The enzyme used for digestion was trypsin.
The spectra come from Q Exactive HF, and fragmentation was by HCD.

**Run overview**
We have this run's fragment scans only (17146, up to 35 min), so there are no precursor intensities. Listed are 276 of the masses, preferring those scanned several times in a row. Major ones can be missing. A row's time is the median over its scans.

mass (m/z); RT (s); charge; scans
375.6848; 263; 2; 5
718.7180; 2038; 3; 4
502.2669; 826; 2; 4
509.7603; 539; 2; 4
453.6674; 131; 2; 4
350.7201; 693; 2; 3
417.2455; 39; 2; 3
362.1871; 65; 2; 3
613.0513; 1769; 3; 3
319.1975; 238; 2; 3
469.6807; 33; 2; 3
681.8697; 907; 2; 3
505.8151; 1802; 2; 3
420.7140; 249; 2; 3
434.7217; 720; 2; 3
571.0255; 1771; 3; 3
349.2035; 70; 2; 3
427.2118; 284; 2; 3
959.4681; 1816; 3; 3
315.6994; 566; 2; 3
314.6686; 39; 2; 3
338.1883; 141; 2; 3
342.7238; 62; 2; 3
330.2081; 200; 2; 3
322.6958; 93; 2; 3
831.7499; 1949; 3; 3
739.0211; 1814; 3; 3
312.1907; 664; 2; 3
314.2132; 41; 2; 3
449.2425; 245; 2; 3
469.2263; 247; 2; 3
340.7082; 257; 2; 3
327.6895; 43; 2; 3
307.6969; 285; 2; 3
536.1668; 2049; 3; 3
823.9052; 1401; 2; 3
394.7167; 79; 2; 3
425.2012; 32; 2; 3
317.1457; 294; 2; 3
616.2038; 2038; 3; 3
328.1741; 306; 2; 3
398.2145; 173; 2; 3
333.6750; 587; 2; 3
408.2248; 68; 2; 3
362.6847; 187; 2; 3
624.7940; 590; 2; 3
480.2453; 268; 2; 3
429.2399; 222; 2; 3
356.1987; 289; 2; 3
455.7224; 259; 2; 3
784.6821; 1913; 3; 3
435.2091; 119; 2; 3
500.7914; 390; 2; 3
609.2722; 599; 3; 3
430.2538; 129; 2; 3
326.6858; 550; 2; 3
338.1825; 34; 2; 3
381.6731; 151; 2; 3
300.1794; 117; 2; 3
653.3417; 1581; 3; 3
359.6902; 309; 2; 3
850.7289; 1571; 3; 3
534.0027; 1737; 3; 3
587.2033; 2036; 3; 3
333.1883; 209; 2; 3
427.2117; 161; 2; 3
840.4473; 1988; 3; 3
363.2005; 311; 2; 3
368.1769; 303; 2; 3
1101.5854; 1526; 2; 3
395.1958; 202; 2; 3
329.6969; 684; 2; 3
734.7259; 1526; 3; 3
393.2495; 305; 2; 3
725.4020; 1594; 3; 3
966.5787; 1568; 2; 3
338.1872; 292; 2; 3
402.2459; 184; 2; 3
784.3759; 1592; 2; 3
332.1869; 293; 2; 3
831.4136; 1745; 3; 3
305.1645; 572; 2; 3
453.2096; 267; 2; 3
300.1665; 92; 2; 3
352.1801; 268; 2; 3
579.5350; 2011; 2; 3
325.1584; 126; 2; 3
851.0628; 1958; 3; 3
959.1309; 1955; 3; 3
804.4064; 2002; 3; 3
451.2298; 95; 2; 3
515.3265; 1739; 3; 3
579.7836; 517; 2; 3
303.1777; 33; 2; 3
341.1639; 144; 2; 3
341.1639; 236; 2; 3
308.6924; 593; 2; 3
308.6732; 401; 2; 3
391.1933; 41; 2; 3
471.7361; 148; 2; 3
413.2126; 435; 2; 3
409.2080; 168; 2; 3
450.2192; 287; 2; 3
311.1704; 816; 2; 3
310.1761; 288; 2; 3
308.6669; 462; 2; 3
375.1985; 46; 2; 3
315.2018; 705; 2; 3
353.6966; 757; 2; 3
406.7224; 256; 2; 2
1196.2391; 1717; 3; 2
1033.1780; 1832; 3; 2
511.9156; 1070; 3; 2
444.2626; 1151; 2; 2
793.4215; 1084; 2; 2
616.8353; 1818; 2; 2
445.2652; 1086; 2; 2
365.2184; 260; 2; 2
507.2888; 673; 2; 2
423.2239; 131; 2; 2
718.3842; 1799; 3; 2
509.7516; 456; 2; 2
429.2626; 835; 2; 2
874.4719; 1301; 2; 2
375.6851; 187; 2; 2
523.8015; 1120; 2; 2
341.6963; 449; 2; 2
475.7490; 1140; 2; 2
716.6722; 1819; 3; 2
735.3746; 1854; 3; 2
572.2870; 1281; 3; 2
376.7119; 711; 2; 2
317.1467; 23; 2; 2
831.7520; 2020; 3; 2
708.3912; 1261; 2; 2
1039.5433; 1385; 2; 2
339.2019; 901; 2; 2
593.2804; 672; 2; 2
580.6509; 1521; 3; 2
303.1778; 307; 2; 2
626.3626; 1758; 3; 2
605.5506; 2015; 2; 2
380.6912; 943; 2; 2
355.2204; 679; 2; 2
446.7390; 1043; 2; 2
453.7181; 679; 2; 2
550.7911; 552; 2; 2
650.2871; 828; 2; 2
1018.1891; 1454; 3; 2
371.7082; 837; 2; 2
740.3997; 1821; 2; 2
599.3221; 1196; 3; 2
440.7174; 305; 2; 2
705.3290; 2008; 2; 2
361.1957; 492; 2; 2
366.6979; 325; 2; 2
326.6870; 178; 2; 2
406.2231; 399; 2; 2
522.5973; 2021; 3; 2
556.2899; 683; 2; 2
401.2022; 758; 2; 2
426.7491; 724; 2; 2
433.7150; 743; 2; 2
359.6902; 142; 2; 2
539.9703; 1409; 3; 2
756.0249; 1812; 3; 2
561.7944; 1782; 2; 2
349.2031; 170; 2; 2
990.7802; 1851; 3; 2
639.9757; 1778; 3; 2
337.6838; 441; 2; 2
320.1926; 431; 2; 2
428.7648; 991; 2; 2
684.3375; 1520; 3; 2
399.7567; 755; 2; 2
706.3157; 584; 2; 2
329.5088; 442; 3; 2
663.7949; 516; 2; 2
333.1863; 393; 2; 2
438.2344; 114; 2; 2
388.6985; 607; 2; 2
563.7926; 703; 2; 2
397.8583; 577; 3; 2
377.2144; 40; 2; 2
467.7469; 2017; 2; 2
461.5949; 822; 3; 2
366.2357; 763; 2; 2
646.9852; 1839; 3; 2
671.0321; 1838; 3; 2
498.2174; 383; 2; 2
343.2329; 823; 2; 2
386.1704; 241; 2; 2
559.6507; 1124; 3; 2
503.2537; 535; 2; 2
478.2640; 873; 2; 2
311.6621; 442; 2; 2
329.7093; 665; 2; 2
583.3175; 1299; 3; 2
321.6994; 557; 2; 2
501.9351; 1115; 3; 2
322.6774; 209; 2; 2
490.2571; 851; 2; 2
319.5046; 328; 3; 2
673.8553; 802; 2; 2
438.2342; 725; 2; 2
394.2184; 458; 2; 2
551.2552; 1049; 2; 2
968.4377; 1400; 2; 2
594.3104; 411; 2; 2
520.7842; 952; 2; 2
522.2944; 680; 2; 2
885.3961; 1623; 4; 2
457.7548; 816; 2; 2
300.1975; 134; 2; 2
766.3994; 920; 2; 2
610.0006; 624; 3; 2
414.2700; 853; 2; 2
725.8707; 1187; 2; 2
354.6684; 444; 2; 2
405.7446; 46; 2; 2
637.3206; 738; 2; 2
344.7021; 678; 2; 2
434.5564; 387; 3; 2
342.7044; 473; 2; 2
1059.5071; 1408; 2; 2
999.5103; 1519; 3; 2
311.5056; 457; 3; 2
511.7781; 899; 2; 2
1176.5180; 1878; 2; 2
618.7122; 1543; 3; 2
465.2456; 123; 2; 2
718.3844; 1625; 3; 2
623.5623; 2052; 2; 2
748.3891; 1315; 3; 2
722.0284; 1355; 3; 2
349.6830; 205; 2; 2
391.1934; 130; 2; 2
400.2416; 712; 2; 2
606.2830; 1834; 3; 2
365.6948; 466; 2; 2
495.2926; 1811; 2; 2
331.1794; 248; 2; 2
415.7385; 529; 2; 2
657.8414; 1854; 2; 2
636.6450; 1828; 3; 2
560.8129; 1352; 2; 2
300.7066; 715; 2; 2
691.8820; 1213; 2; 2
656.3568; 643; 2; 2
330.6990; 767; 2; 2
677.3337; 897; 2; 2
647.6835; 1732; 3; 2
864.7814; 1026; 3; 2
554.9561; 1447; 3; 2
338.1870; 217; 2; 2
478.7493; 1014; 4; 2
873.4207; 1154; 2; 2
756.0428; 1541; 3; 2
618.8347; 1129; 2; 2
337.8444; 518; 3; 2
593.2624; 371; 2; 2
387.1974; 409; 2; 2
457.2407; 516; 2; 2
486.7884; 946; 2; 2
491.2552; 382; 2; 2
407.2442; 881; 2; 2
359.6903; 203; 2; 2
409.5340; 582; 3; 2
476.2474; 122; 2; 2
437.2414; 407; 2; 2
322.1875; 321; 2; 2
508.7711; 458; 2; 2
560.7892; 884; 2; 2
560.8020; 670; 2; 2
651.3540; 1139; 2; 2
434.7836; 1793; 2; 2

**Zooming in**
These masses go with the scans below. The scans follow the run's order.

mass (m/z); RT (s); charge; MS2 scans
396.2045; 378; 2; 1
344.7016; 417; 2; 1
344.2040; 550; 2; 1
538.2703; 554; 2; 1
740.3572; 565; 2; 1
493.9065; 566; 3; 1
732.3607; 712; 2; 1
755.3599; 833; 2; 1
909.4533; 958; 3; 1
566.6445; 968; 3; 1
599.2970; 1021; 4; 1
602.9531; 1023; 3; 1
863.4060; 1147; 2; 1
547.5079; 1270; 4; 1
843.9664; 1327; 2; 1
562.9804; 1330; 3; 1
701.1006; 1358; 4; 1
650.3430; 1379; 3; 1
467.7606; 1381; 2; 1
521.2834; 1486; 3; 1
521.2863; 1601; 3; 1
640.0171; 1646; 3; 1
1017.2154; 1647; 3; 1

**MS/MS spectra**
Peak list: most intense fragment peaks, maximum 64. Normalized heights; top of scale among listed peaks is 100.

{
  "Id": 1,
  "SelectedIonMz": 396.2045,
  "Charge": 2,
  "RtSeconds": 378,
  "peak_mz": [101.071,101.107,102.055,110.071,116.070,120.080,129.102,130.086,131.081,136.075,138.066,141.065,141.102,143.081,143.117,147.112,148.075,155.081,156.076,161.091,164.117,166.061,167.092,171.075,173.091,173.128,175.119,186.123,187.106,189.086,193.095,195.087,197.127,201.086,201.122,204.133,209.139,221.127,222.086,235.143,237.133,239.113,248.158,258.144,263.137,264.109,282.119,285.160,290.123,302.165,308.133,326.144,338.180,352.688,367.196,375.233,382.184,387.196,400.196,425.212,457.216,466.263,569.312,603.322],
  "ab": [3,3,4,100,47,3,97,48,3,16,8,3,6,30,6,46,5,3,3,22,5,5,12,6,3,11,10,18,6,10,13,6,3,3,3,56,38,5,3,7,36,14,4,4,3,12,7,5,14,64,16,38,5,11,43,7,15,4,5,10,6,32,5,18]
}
Annotated peaks: 147.112 = y1, 204.133 = y2, 367.196 = y3, 466.263 = y4, 603.322 = y5, 302.165 = y5 2+, 352.688 = y6 2+, 189.086 = b2, 326.144 = b3, 425.212 = b4, 129.102 = y1-H2O, 130.086 = y1-NH3, 186.123 = y2-H2O, 187.106 = y2-NH3, 171.075 = b2-H2O, 308.133 = b3-H2O, 161.091 = a2, 387.196 = parent-H2O 2+, 209.139 = int HV-CO, 235.143 = int VY-CO, 237.133 = int HV, 239.113 = int TH, 263.137 = int VY, 338.180 = int THV, 400.196 = int HVY, 457.216 = int HVYG, 101.107 = imm K, 110.071 = imm H, 136.075 = imm Y
Suggested sequence: STHVYGK 99%

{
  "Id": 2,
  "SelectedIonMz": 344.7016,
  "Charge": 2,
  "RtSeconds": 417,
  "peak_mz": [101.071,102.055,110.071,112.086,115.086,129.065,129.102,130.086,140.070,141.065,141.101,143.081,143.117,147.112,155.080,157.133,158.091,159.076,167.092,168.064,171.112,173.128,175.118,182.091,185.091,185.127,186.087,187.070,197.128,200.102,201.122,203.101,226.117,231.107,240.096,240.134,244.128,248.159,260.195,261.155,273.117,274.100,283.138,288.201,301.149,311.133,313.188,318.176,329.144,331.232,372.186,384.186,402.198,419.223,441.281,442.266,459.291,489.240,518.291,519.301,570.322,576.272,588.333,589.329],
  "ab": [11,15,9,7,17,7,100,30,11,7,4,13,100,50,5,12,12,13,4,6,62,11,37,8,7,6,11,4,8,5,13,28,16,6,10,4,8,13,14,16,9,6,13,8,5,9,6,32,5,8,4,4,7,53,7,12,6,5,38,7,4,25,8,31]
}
Annotated peaks: 147.112 = y1, 261.155 = y2, 318.176 = y3, 419.223 = y4, 518.291 = y5, 589.329 = y6, 171.112 = b2, 129.102 = y1-H2O, 130.086 = y1-NH3, 244.128 = y2-NH3, 301.149 = y3-NH3, 402.198 = y4-NH3, 143.117 = a2, 141.065 = int TG-H2O, 159.076 = int TG, 173.128 = int VT-CO, 201.122 = int VT, 273.117 = int TGN, 372.186 = int VTGN
Suggested sequence: VAVTGNK 99%

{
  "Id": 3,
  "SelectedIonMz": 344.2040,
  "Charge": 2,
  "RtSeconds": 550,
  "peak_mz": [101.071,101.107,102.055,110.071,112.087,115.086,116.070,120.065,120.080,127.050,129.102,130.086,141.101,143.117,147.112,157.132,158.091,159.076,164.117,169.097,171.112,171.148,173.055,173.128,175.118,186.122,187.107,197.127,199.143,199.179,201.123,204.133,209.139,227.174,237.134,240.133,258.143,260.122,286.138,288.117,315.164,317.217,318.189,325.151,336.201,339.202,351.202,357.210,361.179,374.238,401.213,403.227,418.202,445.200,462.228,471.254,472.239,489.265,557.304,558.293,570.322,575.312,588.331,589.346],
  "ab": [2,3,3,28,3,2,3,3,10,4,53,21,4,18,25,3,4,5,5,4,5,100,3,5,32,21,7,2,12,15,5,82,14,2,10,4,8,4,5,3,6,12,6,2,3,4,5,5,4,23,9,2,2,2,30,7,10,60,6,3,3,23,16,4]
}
Annotated peaks: none made
Suggested sequence: unassigned

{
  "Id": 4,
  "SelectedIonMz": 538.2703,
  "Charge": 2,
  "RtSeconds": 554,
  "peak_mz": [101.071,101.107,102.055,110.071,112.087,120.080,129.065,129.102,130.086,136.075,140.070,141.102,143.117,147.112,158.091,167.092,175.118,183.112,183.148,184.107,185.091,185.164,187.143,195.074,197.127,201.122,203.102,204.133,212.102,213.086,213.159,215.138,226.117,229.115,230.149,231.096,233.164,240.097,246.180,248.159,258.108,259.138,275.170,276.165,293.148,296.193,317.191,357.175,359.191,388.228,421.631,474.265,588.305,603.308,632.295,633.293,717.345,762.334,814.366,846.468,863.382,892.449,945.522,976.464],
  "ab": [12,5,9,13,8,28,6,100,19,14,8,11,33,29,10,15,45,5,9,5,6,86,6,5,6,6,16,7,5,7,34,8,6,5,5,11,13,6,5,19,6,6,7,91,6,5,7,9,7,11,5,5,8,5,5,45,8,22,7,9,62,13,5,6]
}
Annotated peaks: 175.118 = y1, 276.165 = y2, 633.293 = y6, 762.334 = y7, 863.382 = y8, 976.464 = y9, 213.159 = b2, 158.091 = y1-NH3, 259.138 = y2-NH3, 296.193 = b3-H2O, 185.164 = a2, 187.143 = int LT-CO, 197.127 = int LT-H2O, 203.102 = int TE-CO, 213.086 = int TE-H2O, 215.138 = int LT, 231.096 = int TE, 102.055 = imm E, 112.087 = imm R-NH3
Suggested sequence: VLTEGNADTR 99%

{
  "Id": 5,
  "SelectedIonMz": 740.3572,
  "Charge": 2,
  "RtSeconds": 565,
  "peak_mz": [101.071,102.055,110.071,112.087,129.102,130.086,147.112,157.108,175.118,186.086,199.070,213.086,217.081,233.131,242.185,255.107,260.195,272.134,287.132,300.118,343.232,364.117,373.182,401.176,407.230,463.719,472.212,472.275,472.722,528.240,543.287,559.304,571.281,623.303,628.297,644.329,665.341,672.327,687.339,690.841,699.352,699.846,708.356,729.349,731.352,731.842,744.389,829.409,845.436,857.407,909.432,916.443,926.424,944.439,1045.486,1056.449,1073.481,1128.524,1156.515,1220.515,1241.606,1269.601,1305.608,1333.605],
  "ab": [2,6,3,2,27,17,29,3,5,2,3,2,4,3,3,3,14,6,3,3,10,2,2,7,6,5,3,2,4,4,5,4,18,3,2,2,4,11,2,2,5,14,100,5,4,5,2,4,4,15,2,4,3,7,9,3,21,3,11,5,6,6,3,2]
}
Annotated peaks: 147.112 = y1, 260.195 = y2, 407.230 = y3, 623.303 = y5, 909.432 = y8, 272.134 = b2, 401.176 = b3, 472.212 = b4, 571.281 = b5, 672.327 = b6, 729.349 = b7, 857.407 = b8, 944.439 = b9, 472.722 = b9 2+, 1073.481 = b10, 1220.515 = b11, 1333.605 = b12, 129.102 = y1-H2O, 130.086 = y1-NH3, 242.185 = y2-H2O, 343.232 = y3-CH4SO, 472.275 = y4-CH4SO, 559.304 = y5-CH4SO, 744.389 = y7-CH4SO, 845.436 = y8-CH4SO, 255.107 = b2-NH3, 926.424 = b9-H2O, 463.719 = b9-H2O 2+, 1056.449 = b10-NH3, 528.240 = b10-H2O 2+, 1156.515 = b11-CH4SO, 1269.601 = b12-CH4SO, 373.182 = a3, 543.287 = a5, 644.329 = a6, 829.409 = a8, 916.443 = a9, 1045.486 = a10, 1305.608 = a12, 708.356 = parent-CH4SO 2+, 731.352 = parent-H2O 2+, 731.842 = parent-NH3 2+, 186.086 = int GQ, 199.070 = int SE-H2O, 217.081 = int SE, 287.132 = int TGQ, 364.117 = int SEM(ox), 101.071 = imm Q, 102.055 = imm E, 112.087 = imm R-NH3
Suggested sequence: RDEAVTGQSEM(ox)LK 99%

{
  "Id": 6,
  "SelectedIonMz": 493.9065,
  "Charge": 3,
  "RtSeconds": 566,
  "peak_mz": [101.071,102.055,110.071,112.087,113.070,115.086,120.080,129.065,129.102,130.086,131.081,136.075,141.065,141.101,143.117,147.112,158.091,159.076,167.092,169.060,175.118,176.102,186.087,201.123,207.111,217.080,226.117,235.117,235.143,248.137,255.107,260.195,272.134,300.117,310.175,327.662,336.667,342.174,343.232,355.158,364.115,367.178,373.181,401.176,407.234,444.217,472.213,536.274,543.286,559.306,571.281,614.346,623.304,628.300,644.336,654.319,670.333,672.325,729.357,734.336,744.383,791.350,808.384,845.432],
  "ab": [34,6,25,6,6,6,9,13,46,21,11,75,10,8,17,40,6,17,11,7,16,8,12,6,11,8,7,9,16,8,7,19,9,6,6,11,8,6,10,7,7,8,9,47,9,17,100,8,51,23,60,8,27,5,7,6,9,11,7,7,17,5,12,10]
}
The same neutral mass as scan 5, in a different charge state and at about the same time. Shared peaks include scan 5's b4, b5, b6, b7, y1, y2, y3 and y5.
Annotated peaks: 147.112 = y1, 260.195 = y2, 407.234 = y3, 536.274 = y4, 623.304 = y5, 808.384 = y7, 272.134 = b2, 401.176 = b3, 472.213 = b4, 571.281 = b5, 672.325 = b6, 336.667 = b6 2+, 729.357 = b7, 129.102 = y1-H2O, 130.086 = y1-NH3, 343.232 = y3-CH4SO, 559.306 = y5-CH4SO, 734.336 = y6-NH3, 367.178 = y6-H2O 2+, 744.383 = y7-CH4SO, 791.350 = y7-NH3, 845.432 = y8-CH4SO, 255.107 = b2-NH3, 654.319 = b6-H2O, 327.662 = b6-H2O 2+, 373.181 = a3, 444.217 = a4, 543.286 = a5, 644.336 = a6, 131.081 = int TG-CO, 141.065 = int TG-H2O, 158.091 = int GQ-CO, 159.076 = int TG, 186.087 = int GQ, 201.123 = int VT, 217.080 = int SE, 364.115 = int SEM(ox), 101.071 = imm Q, 102.055 = imm E, 112.087 = imm R-NH3
Suggested sequence: RDEAVTGQSEM(ox)LK 99%

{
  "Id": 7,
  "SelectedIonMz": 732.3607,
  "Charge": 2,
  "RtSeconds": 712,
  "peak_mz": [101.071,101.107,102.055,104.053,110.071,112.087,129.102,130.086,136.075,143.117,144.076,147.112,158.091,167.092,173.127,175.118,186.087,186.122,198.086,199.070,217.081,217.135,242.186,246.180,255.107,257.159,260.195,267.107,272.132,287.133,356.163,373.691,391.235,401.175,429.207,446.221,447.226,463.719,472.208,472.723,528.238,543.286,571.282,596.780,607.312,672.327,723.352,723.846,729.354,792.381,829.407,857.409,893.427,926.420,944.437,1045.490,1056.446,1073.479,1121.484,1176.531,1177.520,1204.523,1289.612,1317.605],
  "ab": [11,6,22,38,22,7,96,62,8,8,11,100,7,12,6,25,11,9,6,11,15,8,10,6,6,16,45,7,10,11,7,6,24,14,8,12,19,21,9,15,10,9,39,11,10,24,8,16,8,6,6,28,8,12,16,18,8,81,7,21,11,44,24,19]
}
Compared with scan 6, the neutral mass is about 15.99 Da lighter. Shared peaks include that scan's b2, b3, b4, b5, b6, b7, y1 and y2. Moved by the same mass: that scan's y3 to 391.235, y5 to 607.312, y7 to 792.381.
Annotated peaks: 147.112 = y1, 260.195 = y2, 391.235 = y3, 607.312 = y5, 792.381 = y7, 893.427 = y8, 447.226 = y8 2+, 272.132 = b2, 401.175 = b3, 472.208 = b4, 571.282 = b5, 672.327 = b6, 729.354 = b7, 857.409 = b8, 429.207 = b8 2+, 944.437 = b9, 472.723 = b9 2+, 1073.479 = b10, 1204.523 = b11, 1317.605 = b12, 129.102 = y1-H2O, 130.086 = y1-NH3, 242.186 = y2-H2O, 1289.612 = y12-H2O, 255.107 = b2-NH3, 926.420 = b9-H2O, 463.719 = b9-H2O 2+, 1056.446 = b10-NH3, 528.238 = b10-H2O 2+, 543.286 = a5, 829.407 = a8, 1045.490 = a10, 1176.531 = a11, 723.352 = parent-H2O 2+, 723.846 = parent-NH3 2+, 158.091 = int GQ-CO, 186.087 = int GQ, 199.070 = int SE-H2O, 217.081 = int SE, 287.133 = int TGQ, 101.071 = imm Q, 101.107 = imm K, 102.055 = imm E, 104.053 = imm M, 112.087 = imm R-NH3
Suggested sequence: RDEAVTGQSEMLK 99%

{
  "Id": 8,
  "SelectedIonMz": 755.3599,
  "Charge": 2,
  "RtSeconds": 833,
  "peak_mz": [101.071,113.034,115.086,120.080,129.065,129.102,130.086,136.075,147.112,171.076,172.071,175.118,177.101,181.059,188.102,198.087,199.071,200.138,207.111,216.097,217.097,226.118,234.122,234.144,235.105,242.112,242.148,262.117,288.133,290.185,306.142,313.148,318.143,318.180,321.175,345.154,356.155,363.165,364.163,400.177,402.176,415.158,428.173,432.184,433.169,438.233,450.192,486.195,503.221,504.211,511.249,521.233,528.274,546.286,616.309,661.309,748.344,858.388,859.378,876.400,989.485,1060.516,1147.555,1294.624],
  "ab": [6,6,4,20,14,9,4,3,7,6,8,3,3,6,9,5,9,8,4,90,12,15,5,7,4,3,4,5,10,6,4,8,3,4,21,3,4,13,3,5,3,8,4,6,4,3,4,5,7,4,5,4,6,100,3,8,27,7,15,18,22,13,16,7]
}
Annotated peaks: 147.112 = y1, 234.144 = y2, 321.175 = y3, 546.286 = y5, 661.309 = y6, 748.344 = y7, 876.400 = y8, 989.485 = y9, 1060.516 = y10, 1147.555 = y11, 1294.624 = y12, 216.097 = b2, 363.165 = b3, 450.192 = b4, 521.233 = b5, 129.102 = y1-H2O, 130.086 = y1-NH3, 528.274 = y5-H2O, 858.388 = y8-H2O, 859.378 = y8-NH3, 198.087 = b2-H2O, 199.071 = b2-NH3, 345.154 = b3-H2O, 432.184 = b4-H2O, 433.169 = b4-NH3, 503.221 = b5-H2O, 504.211 = b5-NH3, 616.309 = b6-H2O, 188.102 = a2, 207.111 = int FS-CO, 217.097 = int FS-H2O, 226.118 = int PQ, 234.122 = int NF-CO, 235.105 = int FS, 242.148 = int LQ, 262.117 = int NF, 288.133 = int FSA-H2O, 306.142 = int FSA, 313.148 = int PQS, 428.173 = int QSDP, 101.071 = imm Q, 120.080 = imm F
Suggested sequence: TNFSALQSDPQSSK 99%

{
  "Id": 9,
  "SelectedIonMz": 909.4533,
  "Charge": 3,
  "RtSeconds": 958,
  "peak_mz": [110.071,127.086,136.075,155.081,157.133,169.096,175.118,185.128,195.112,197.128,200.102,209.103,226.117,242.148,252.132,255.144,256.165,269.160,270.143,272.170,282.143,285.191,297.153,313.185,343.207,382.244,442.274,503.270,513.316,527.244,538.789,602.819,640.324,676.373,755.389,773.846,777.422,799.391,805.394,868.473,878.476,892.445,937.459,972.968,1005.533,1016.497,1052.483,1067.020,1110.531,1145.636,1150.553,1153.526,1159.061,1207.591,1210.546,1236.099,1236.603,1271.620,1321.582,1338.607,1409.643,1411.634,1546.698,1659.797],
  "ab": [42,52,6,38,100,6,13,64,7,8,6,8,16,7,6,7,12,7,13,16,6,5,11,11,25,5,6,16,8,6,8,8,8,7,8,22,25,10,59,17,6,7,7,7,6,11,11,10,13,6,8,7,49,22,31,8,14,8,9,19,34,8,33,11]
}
Annotated peaks: 175.118 = y1, 272.170 = y2, 343.207 = y3, 442.274 = y4, 513.316 = y5, 676.373 = y6, 777.422 = y7, 892.445 = y8, 1052.483 = y9, 1153.526 = y10, 1210.546 = y11, 1338.607 = y12, 1409.643 = y13, 1546.698 = y14, 773.846 = y14 2+, 1659.797 = y15, 937.459 = y17 2+, 972.968 = y18 2+, 1016.497 = y19 2+, 1067.020 = y20 2+, 1110.531 = y21 2+, 1159.061 = y22 2+, 1207.591 = y23 2+, 1236.099 = y24 2+, 1271.620 = y25 2+, 185.128 = b2, 256.165 = b3, 313.185 = b4, 255.144 = y2-NH3, 1321.582 = y12-NH3, 1150.553 = y22-NH3 2+, 157.133 = a2, 285.191 = a4, 127.086 = int GP-CO, 155.081 = int GP, 169.096 = int AP, 195.112 = int PP, 200.102 = int AQ, 209.103 = int HA, 226.117 = int AGP, 242.148 = int IAG, 252.132 = int GPP, 282.143 = int PPS, 110.071 = imm H, 136.075 = imm Y, 1236.603 = y24 2+ isotope
Suggested sequence: AIAGPPSTSATLIHAQGTC(cam)DTYAVAPR 98%

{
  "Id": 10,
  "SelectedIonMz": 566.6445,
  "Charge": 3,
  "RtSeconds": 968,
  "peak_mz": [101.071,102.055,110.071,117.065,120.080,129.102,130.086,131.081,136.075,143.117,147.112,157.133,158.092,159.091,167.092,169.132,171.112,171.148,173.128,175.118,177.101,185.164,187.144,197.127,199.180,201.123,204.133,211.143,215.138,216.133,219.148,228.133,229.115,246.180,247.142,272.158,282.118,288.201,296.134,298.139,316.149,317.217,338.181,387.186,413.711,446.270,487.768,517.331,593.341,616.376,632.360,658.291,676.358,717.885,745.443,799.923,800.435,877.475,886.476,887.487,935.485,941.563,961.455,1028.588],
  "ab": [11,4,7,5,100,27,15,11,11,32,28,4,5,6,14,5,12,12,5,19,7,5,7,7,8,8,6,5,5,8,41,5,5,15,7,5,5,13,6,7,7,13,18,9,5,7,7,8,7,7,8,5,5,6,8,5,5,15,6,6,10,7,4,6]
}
Annotated peaks: none made
Suggested sequence: none found

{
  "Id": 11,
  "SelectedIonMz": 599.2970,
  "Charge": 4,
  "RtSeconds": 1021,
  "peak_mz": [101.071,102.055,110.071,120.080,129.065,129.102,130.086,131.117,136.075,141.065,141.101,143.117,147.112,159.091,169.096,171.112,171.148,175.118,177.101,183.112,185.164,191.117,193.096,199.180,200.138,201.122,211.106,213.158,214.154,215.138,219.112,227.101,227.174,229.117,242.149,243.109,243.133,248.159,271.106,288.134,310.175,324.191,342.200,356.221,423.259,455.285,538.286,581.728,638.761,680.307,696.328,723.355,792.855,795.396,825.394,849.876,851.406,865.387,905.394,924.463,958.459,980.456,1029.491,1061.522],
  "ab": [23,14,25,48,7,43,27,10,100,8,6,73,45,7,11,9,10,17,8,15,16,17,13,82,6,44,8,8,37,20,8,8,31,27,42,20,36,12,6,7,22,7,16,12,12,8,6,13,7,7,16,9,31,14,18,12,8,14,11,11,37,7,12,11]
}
Annotated peaks: 147.112 = y1, 310.175 = y2, 423.259 = y3, 538.286 = y4, 825.394 = y7, 924.463 = y8, 1061.522 = y9, 792.855 = y13 2+, 849.876 = y14 2+, 227.174 = b2, 455.285 = b4, 129.102 = y1-H2O, 130.086 = y1-NH3, 905.394 = y15-NH3 2+, 199.180 = a2, 324.191 = int LEV-H2O, 342.200 = int LEV, 101.071 = imm Q, 102.055 = imm E, 110.071 = imm H, 136.075 = imm Y
Suggested sequence: ILEVLQNPEC(cam)HHVSAEDLYK 99%

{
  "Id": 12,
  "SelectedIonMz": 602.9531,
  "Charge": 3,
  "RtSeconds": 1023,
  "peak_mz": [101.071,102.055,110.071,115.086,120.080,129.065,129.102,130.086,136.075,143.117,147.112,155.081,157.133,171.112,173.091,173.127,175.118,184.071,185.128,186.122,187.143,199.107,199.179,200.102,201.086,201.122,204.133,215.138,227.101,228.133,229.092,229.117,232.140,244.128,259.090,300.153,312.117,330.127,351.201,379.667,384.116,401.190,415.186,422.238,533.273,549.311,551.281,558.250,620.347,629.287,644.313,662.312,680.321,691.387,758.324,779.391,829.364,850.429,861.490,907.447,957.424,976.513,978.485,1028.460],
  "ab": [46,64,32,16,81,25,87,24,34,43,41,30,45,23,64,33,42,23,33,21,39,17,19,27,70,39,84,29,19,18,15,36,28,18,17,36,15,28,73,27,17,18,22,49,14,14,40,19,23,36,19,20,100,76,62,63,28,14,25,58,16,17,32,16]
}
Annotated peaks: 147.112 = y1, 204.133 = y2, 351.201 = y3, 422.238 = y4, 551.281 = y5, 680.321 = y6, 779.391 = y7, 850.429 = y8, 907.447 = y9, 978.485 = y10, 201.086 = b2, 629.287 = b6, 758.324 = b7, 379.667 = b7 2+, 829.364 = b8, 415.186 = b8 2+, 957.424 = b10, 1028.460 = b11, 129.102 = y1-H2O, 130.086 = y1-NH3, 186.122 = y2-H2O, 533.273 = y5-H2O, 662.312 = y6-H2O, 173.091 = a2, 101.071 = int AG-CO, 129.065 = int AG, 143.117 = int AV-CO, 171.112 = int AV, 200.102 = int AAG, 201.122 = int VE-CO, 228.133 = int GAV, 229.117 = int VE, 244.128 = int DK, 259.090 = int EE, 300.153 = int AVE, 312.117 = int EEA-H2O, 330.127 = int EEA, 102.055 = imm E, 120.080 = imm F
Suggested sequence: AEDKANEAAGAVEEAFGK 99%

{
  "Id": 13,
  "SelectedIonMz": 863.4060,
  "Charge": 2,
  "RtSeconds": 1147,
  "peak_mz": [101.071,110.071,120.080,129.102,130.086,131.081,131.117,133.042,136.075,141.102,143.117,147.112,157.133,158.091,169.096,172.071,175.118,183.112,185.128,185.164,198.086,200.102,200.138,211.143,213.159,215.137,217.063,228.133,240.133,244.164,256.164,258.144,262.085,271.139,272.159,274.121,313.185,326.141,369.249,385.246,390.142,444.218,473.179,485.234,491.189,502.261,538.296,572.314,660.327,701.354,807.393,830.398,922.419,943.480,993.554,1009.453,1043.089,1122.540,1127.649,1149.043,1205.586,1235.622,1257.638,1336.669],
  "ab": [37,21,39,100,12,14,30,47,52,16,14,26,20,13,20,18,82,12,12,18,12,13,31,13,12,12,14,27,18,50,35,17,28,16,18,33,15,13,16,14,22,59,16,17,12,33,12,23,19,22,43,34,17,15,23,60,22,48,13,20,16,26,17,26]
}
Annotated peaks: 175.118 = y1, 502.261 = y4, 660.327 = y6, 807.393 = y7, 922.419 = y8, 1009.453 = y9, 1122.540 = y10, 1235.622 = y11, 1336.669 = y12, 262.085 = b2, 390.142 = b3, 491.189 = b4, 158.091 = y1-NH3, 485.234 = y4-NH3, 198.086 = b2-CH4SO, 473.179 = b4-H2O, 101.071 = imm Q, 120.080 = imm F
Suggested sequence: M(ox)NQTLLSDFGTPTER 99%

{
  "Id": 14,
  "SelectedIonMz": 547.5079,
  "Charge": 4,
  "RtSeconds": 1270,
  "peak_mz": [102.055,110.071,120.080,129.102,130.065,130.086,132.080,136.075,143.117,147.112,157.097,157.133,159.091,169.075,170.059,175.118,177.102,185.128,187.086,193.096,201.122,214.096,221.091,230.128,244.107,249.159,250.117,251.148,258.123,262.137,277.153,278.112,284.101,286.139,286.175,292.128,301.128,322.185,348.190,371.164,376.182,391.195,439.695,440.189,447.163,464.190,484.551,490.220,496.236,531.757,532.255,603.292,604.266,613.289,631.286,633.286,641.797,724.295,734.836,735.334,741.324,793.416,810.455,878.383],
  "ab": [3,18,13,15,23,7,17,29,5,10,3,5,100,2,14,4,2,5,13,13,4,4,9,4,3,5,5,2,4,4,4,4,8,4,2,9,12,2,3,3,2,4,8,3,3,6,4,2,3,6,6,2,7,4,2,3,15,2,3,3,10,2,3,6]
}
Annotated peaks: 147.112 = y1, 262.137 = y2, 376.182 = y3, 490.220 = y4, 604.266 = y5, 741.324 = y6, 371.164 = y6 2+, 878.383 = y7, 439.695 = y7 2+, 496.236 = y8 2+, 531.757 = y9 2+, 613.289 = y10 2+, 641.797 = y11 2+, 734.836 = y12 2+, 301.128 = b2, 464.190 = b3, 129.102 = y1-H2O, 130.086 = y1-NH3, 724.295 = y6-NH3, 633.286 = y11-NH3 2+, 284.101 = b2-NH3, 447.163 = b3-NH3, 631.286 = b5-NH3, 157.133 = int LA-CO, 185.128 = int LA, 193.096 = int GY-CO, 221.091 = int GY, 230.128 = int AW-CO, 244.107 = int WG, 249.159 = int YL-CO, 250.117 = int NY-CO, 251.148 = int LH, 258.123 = int AW, 277.153 = int YL, 278.112 = int NY, 292.128 = int GYA, 322.185 = int ALH, 348.190 = int YLA, 391.195 = int NYL, 110.071 = imm H, 136.075 = imm Y, 159.091 = imm W, 532.255 = y9 2+ isotope, 735.334 = y12 2+ isotope
Suggested sequence: WNYLAAWGYALHHNNNDK 99%

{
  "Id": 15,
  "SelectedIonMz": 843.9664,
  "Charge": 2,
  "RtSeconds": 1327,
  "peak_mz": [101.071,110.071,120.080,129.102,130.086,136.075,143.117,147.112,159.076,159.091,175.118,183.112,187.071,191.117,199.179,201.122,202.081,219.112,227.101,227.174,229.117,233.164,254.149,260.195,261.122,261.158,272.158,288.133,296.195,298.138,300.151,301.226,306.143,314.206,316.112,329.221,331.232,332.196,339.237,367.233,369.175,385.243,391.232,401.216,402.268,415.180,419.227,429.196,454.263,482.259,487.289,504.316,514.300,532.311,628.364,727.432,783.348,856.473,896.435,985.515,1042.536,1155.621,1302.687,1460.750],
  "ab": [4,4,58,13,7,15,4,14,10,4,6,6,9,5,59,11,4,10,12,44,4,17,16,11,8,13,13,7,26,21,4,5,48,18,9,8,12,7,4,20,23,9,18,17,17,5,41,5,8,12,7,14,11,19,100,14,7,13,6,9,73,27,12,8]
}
Annotated peaks: 147.112 = y1, 260.195 = y2, 331.232 = y3, 402.268 = y4, 628.364 = y6, 727.432 = y7, 856.473 = y8, 985.515 = y9, 1042.536 = y10, 1155.621 = y11, 1302.687 = y12, 1460.750 = y14, 227.174 = b2, 314.206 = b3, 385.243 = b4, 532.311 = b5, 129.102 = y1-H2O, 130.086 = y1-NH3, 296.195 = b3-H2O, 367.233 = b4-H2O, 514.300 = b5-H2O, 199.179 = a2, 504.316 = a5, 159.076 = int SA, 183.112 = int LS-H2O, 187.071 = int GE, 191.117 = int AF-CO, 201.122 = int LS, 219.112 = int AF, 227.101 = int PE, 229.117 = int EV, 233.164 = int FI-CO, 254.149 = int LSA-H2O, 261.158 = int FI, 272.158 = int LSA, 288.133 = int SAF-H2O, 298.138 = int PEA, 300.151 = int IGE, 306.143 = int SAF, 316.112 = int GEE, 332.196 = int AFI, 369.175 = int PEAA, 415.180 = int GEEV, 419.227 = int LSAF, 429.196 = int IGEE, 482.259 = int PEAAL, 120.080 = imm F
Suggested sequence: ILSAFIGEEVPEAALK 99%

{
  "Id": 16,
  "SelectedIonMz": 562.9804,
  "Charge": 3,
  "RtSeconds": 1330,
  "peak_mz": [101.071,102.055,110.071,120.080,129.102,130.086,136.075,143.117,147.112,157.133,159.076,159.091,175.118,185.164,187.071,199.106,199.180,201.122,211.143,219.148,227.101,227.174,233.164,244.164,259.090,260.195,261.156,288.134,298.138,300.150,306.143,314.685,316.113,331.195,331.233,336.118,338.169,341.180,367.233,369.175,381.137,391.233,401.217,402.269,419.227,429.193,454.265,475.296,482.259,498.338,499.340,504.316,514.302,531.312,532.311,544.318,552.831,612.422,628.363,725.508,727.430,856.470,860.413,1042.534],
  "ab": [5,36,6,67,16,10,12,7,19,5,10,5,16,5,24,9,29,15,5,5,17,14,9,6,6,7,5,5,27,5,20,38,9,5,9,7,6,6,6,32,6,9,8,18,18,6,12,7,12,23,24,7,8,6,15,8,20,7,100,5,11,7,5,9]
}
The same neutral mass as scan 15, at another charge and at about the same time. The peaks in common include scan 15's y1, y2, y3, y4, y6, y7, y8 and y10.
Annotated peaks: 147.112 = y1, 260.195 = y2, 331.233 = y3, 402.269 = y4, 531.312 = y5, 628.363 = y6, 314.685 = y6 2+, 727.430 = y7, 856.470 = y8, 1042.534 = y10, 227.174 = b2, 532.311 = b5, 129.102 = y1-H2O, 130.086 = y1-NH3, 367.233 = b4-H2O, 514.302 = b5-H2O, 199.180 = a2, 504.316 = a5, 159.076 = int SA, 187.071 = int GE, 199.106 = int PE-CO, 201.122 = int LS, 227.101 = int PE, 233.164 = int FI-CO, 259.090 = int EE, 261.156 = int FI, 288.134 = int SAF-H2O, 298.138 = int PEA, 306.143 = int SAF, 316.113 = int GEE, 369.175 = int PEAA, 419.227 = int LSAF, 429.193 = int IGEE, 482.259 = int PEAAL, 102.055 = imm E, 120.080 = imm F
Suggested sequence: ILSAFIGEEVPEAALK 99%

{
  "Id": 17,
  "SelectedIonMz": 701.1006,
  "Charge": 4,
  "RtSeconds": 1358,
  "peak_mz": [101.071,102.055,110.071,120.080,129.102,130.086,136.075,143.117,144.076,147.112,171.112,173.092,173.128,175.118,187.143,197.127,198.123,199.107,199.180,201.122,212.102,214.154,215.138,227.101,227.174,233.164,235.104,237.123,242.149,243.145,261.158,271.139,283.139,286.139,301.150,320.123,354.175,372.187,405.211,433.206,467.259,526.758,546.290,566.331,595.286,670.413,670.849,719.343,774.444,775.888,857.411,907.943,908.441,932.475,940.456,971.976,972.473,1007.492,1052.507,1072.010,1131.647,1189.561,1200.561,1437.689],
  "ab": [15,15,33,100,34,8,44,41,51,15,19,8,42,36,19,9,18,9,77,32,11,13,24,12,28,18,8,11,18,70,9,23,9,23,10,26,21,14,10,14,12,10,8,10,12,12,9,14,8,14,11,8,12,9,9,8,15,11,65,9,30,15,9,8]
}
Annotated peaks: 175.118 = y1, 1052.507 = y9, 526.758 = y9 2+, 1189.561 = y10, 595.286 = y10 2+, 1437.689 = y12, 719.343 = y12 2+, 775.888 = y13 2+, 857.411 = y14 2+, 907.943 = y15 2+, 971.976 = y17 2+, 1007.492 = y18 2+, 1072.010 = y19 2+, 227.174 = b2, 546.290 = b5, 199.180 = a2, 286.139 = int IGD, 301.150 = int AGAT, 320.123 = int GDF, 433.206 = int IGDF, 101.071 = imm Q, 102.055 = imm E, 110.071 = imm H, 120.080 = imm F, 136.075 = imm Y, 908.441 = y15 2+ isotope, 972.473 = y17 2+ isotope
Suggested sequence: IIGDFIEAGATYITFHPEASQHIDR 99%

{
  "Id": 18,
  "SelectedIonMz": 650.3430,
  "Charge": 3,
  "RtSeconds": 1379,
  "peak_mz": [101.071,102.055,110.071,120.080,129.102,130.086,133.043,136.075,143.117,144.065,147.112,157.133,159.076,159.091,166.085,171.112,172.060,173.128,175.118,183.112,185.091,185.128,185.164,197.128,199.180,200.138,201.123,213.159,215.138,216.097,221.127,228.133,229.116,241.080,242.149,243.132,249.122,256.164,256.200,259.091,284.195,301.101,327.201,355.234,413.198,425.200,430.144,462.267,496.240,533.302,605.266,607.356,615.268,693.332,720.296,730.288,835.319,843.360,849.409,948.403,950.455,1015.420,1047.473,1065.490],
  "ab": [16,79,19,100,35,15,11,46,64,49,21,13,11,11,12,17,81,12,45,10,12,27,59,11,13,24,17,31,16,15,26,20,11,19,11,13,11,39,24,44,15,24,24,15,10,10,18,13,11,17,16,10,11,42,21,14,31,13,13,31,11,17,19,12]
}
Annotated peaks: 175.118 = y1, 462.267 = y4, 533.302 = y5, 693.332 = y6, 1065.490 = y10, 213.159 = b2, 327.201 = b3, 185.164 = a2, 413.198 = int PSID, 120.080 = imm F, 133.043 = imm C(cam)
Suggested sequence: VLNIFPSIDTGVC(cam)ATSVR 99%

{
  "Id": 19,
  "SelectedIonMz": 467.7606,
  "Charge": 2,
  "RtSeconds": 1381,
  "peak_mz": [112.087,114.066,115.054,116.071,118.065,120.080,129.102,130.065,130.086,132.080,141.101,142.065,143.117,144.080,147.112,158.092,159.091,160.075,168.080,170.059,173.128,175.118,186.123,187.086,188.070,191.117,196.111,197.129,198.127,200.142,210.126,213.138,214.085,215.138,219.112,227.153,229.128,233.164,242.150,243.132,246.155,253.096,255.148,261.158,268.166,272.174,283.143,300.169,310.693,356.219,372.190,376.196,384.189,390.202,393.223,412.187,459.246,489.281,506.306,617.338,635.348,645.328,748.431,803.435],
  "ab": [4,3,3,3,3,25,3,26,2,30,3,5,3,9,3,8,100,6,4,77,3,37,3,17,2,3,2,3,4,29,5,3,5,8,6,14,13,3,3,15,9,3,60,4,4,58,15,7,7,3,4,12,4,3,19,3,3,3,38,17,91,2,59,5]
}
Annotated peaks: 175.118 = y1, 246.155 = y2, 393.223 = y3, 506.306 = y4, 635.348 = y5, 748.431 = y6, 300.169 = b2, 158.092 = y1-NH3, 229.128 = y2-NH3, 376.196 = y3-NH3, 489.281 = y4-NH3, 617.338 = y5-H2O, 272.174 = a2, 459.246 = parent-NH3 2+, 191.117 = int FA-CO, 215.138 = int LE-CO, 219.112 = int FA, 233.164 = int LF-CO, 243.132 = int LE, 261.158 = int LF, 356.219 = int LEL, 372.190 = int ELF-H2O, 390.202 = int ELF, 112.087 = imm R-NH3, 120.080 = imm F, 159.091 = imm W
Suggested sequence: WLELFAR 99%

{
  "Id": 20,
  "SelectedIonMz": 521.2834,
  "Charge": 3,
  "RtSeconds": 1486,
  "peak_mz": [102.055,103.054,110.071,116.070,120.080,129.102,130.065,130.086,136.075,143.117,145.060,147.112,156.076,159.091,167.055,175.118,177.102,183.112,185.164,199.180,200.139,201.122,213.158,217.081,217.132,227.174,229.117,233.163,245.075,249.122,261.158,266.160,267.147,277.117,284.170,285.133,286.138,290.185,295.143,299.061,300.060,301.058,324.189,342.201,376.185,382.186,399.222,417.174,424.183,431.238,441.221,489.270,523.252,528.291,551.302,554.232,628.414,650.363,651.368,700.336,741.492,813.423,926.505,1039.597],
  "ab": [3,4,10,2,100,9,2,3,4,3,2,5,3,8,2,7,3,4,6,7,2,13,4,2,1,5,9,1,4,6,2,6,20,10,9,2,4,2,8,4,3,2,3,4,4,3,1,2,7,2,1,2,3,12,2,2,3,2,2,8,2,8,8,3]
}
Annotated peaks: 147.112 = y1, 284.170 = y2, 431.238 = y3, 528.291 = y4, 700.336 = y5, 813.423 = y6, 926.505 = y7, 1039.597 = y8, 295.143 = b2, 424.183 = b3, 523.252 = b4, 129.102 = y1-H2O, 130.086 = y1-NH3, 266.160 = y2-H2O, 267.147 = a2, 185.164 = int VI-CO, 199.180 = int IL-CO, 201.122 = int EV-CO, 213.158 = int VI, 227.174 = int IL, 229.117 = int EV, 249.122 = int FE-CO, 277.117 = int FE, 285.133 = int FH, 286.138 = int ID(cam), 324.189 = int EVI-H2O, 342.201 = int EVI, 376.185 = int FEV, 382.186 = int PFH, 399.222 = int LID(cam), 417.174 = int D(cam)PF, 489.270 = int FEVI, 554.232 = int D(cam)PFH, 102.055 = imm E, 110.071 = imm H, 120.080 = imm F
Suggested sequence: FFEVILID(cam)PFHK 90%

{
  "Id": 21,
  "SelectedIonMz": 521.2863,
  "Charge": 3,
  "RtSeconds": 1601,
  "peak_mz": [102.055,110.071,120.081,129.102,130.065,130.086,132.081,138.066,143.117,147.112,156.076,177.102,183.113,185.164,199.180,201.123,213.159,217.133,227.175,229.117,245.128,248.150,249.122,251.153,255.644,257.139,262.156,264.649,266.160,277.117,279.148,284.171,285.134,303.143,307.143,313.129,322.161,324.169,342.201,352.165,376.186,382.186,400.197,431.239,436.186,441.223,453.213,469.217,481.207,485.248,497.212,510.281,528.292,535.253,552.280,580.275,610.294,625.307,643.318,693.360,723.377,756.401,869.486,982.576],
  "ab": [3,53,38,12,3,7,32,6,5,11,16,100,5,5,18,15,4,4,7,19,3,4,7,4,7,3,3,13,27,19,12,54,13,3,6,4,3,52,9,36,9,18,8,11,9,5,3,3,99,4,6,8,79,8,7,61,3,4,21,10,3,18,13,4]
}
The same precursor as scan 20, but 2 min later. A modification may sit on another residue here, which would move the fragments between the two sites. Shared peaks include scan 20's y1, y2, y3 and y4.
Annotated peaks: 147.112 = y1, 284.171 = y2, 431.239 = y3, 528.292 = y4, 264.649 = y4 2+, 643.318 = y5, 322.161 = y5 2+, 756.401 = y6, 869.486 = y7, 982.576 = y8, 352.165 = b2, 481.207 = b3, 580.275 = b4, 693.360 = b5, 129.102 = y1-H2O, 130.086 = y1-NH3, 266.160 = y2-H2O, 510.281 = y4-H2O, 625.307 = y5-H2O, 177.102 = a1, 324.169 = a2, 453.213 = a3, 552.280 = a4, 185.164 = int VI-CO, 199.180 = int IL-CO, 201.123 = int EV-CO, 213.159 = int VI, 217.133 = int PF-CO, 227.175 = int IL, 229.117 = int EV, 245.128 = int PF, 249.122 = int FE-CO, 257.139 = int FH-CO, 277.117 = int FE, 285.134 = int FH, 342.201 = int EVI, 376.186 = int FEV, 382.186 = int PFH, 497.212 = int DPFH, 102.055 = imm E, 110.071 = imm H, 120.081 = imm F
Suggested sequence: (cam)-FFEVILIDPFHK 75%

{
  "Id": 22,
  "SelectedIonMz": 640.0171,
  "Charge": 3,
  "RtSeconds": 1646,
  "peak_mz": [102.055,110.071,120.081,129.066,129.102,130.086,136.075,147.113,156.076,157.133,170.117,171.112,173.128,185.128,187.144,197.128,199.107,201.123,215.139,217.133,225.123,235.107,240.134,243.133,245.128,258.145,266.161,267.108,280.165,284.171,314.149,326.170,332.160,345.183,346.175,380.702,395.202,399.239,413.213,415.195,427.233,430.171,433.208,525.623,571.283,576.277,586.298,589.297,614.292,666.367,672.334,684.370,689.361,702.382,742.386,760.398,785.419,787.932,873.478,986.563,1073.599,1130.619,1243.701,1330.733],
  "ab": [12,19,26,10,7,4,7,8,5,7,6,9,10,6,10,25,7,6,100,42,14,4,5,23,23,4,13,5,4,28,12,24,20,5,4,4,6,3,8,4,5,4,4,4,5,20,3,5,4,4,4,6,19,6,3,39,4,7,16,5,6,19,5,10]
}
Annotated peaks: 147.113 = y1, 284.171 = y2, 413.213 = y3, 576.277 = y4, 689.361 = y5, 345.183 = y5 2+, 760.398 = y6, 380.702 = y6 2+, 873.478 = y7, 986.563 = y8, 1073.599 = y9, 1130.619 = y10, 1243.701 = y11, 1330.733 = y12, 787.932 = y14 2+, 525.623 = y14 3+, 243.133 = b2, 129.102 = y1-H2O, 130.086 = y1-NH3, 266.161 = y2-H2O, 395.202 = y3-H2O, 672.334 = y5-NH3, 742.386 = y6-H2O, 225.123 = b2-H2O, 326.170 = b3-H2O, 102.055 = a1, 215.139 = a2, 157.133 = int IA-CO, 171.112 = int LG, 173.128 = int SL-CO, 185.128 = int IA, 199.107 = int TP, 201.123 = int SL, 217.133 = int PF-CO, 235.107 = int FS, 240.134 = int SLG-H2O, 245.128 = int PF, 258.145 = int SLG, 267.108 = int EH, 314.149 = int PFS-H2O, 332.160 = int PFS, 346.175 = int TPF, 430.171 = int YEH, 433.208 = int TPFS, 589.297 = int PFSLGS, 110.071 = imm H, 120.081 = imm F, 136.075 = imm Y
Suggested sequence: EITPFSLGSLIALYEHK 99%

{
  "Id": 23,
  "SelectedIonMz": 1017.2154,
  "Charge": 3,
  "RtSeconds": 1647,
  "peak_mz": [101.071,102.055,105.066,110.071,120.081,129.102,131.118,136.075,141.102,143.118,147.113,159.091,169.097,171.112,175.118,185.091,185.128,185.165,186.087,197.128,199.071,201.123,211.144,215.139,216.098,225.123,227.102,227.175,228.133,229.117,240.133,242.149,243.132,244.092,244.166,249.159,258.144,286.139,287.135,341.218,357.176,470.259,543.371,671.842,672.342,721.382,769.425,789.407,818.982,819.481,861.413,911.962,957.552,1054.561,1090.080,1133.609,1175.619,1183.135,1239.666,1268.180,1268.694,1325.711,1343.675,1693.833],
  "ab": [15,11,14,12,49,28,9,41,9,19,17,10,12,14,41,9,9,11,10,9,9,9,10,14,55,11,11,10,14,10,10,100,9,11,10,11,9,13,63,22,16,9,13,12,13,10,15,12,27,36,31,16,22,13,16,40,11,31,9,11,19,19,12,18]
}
Annotated peaks: 175.118 = y1, 543.371 = y4, 957.552 = y8, 769.425 = y14 2+, 818.982 = y15 2+, 1054.561 = y19 2+, 1090.080 = y20 2+, 1133.609 = y21 2+, 1183.135 = y22 2+, 1239.666 = y23 2+, 1268.180 = y24 2+, 1325.711 = y25 2+, 216.098 = b2, 287.135 = b3, 199.071 = b2-NH3, 240.133 = int PAA, 258.144 = int VSA, 286.139 = int IDG, 357.176 = int NEI, 101.071 = imm Q, 102.055 = imm E, 819.481 = y15 2+ isotope
Suggested sequence: SQAIDGLVSANEIDVPAALIDGEIDVLRR 90%

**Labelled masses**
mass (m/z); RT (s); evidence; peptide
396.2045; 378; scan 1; STHVYGK
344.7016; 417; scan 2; VAVTGNK
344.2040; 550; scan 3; unassigned
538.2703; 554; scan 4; VLTEGNADTR
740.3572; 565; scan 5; RDEAVTGQSEM(ox)LK
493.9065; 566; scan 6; RDEAVTGQSEM(ox)LK
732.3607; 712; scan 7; RDEAVTGQSEMLK
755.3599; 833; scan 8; TNFSALQSDPQSSK
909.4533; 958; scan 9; AIAGPPSTSATLIHAQGTC(cam)DTYAVAPR
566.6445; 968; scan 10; unassigned
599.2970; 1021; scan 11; ILEVLQNPEC(cam)HHVSAEDLYK
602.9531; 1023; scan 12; AEDKANEAAGAVEEAFGK
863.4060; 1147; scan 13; M(ox)NQTLLSDFGTPTER
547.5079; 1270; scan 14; WNYLAAWGYALHHNNNDK
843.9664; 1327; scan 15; ILSAFIGEEVPEAALK
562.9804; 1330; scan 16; ILSAFIGEEVPEAALK
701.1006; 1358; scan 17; IIGDFIEAGATYITFHPEASQHIDR
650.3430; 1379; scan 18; VLNIFPSIDTGVC(cam)ATSVR
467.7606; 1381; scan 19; WLELFAR
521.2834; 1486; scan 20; FFEVILID(cam)PFHK
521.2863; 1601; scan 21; (cam)-FFEVILIDPFHK (uncertain)
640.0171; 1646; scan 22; EITPFSLGSLIALYEHK
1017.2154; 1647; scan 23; SQAIDGLVSANEIDVPAALIDGEIDVLRR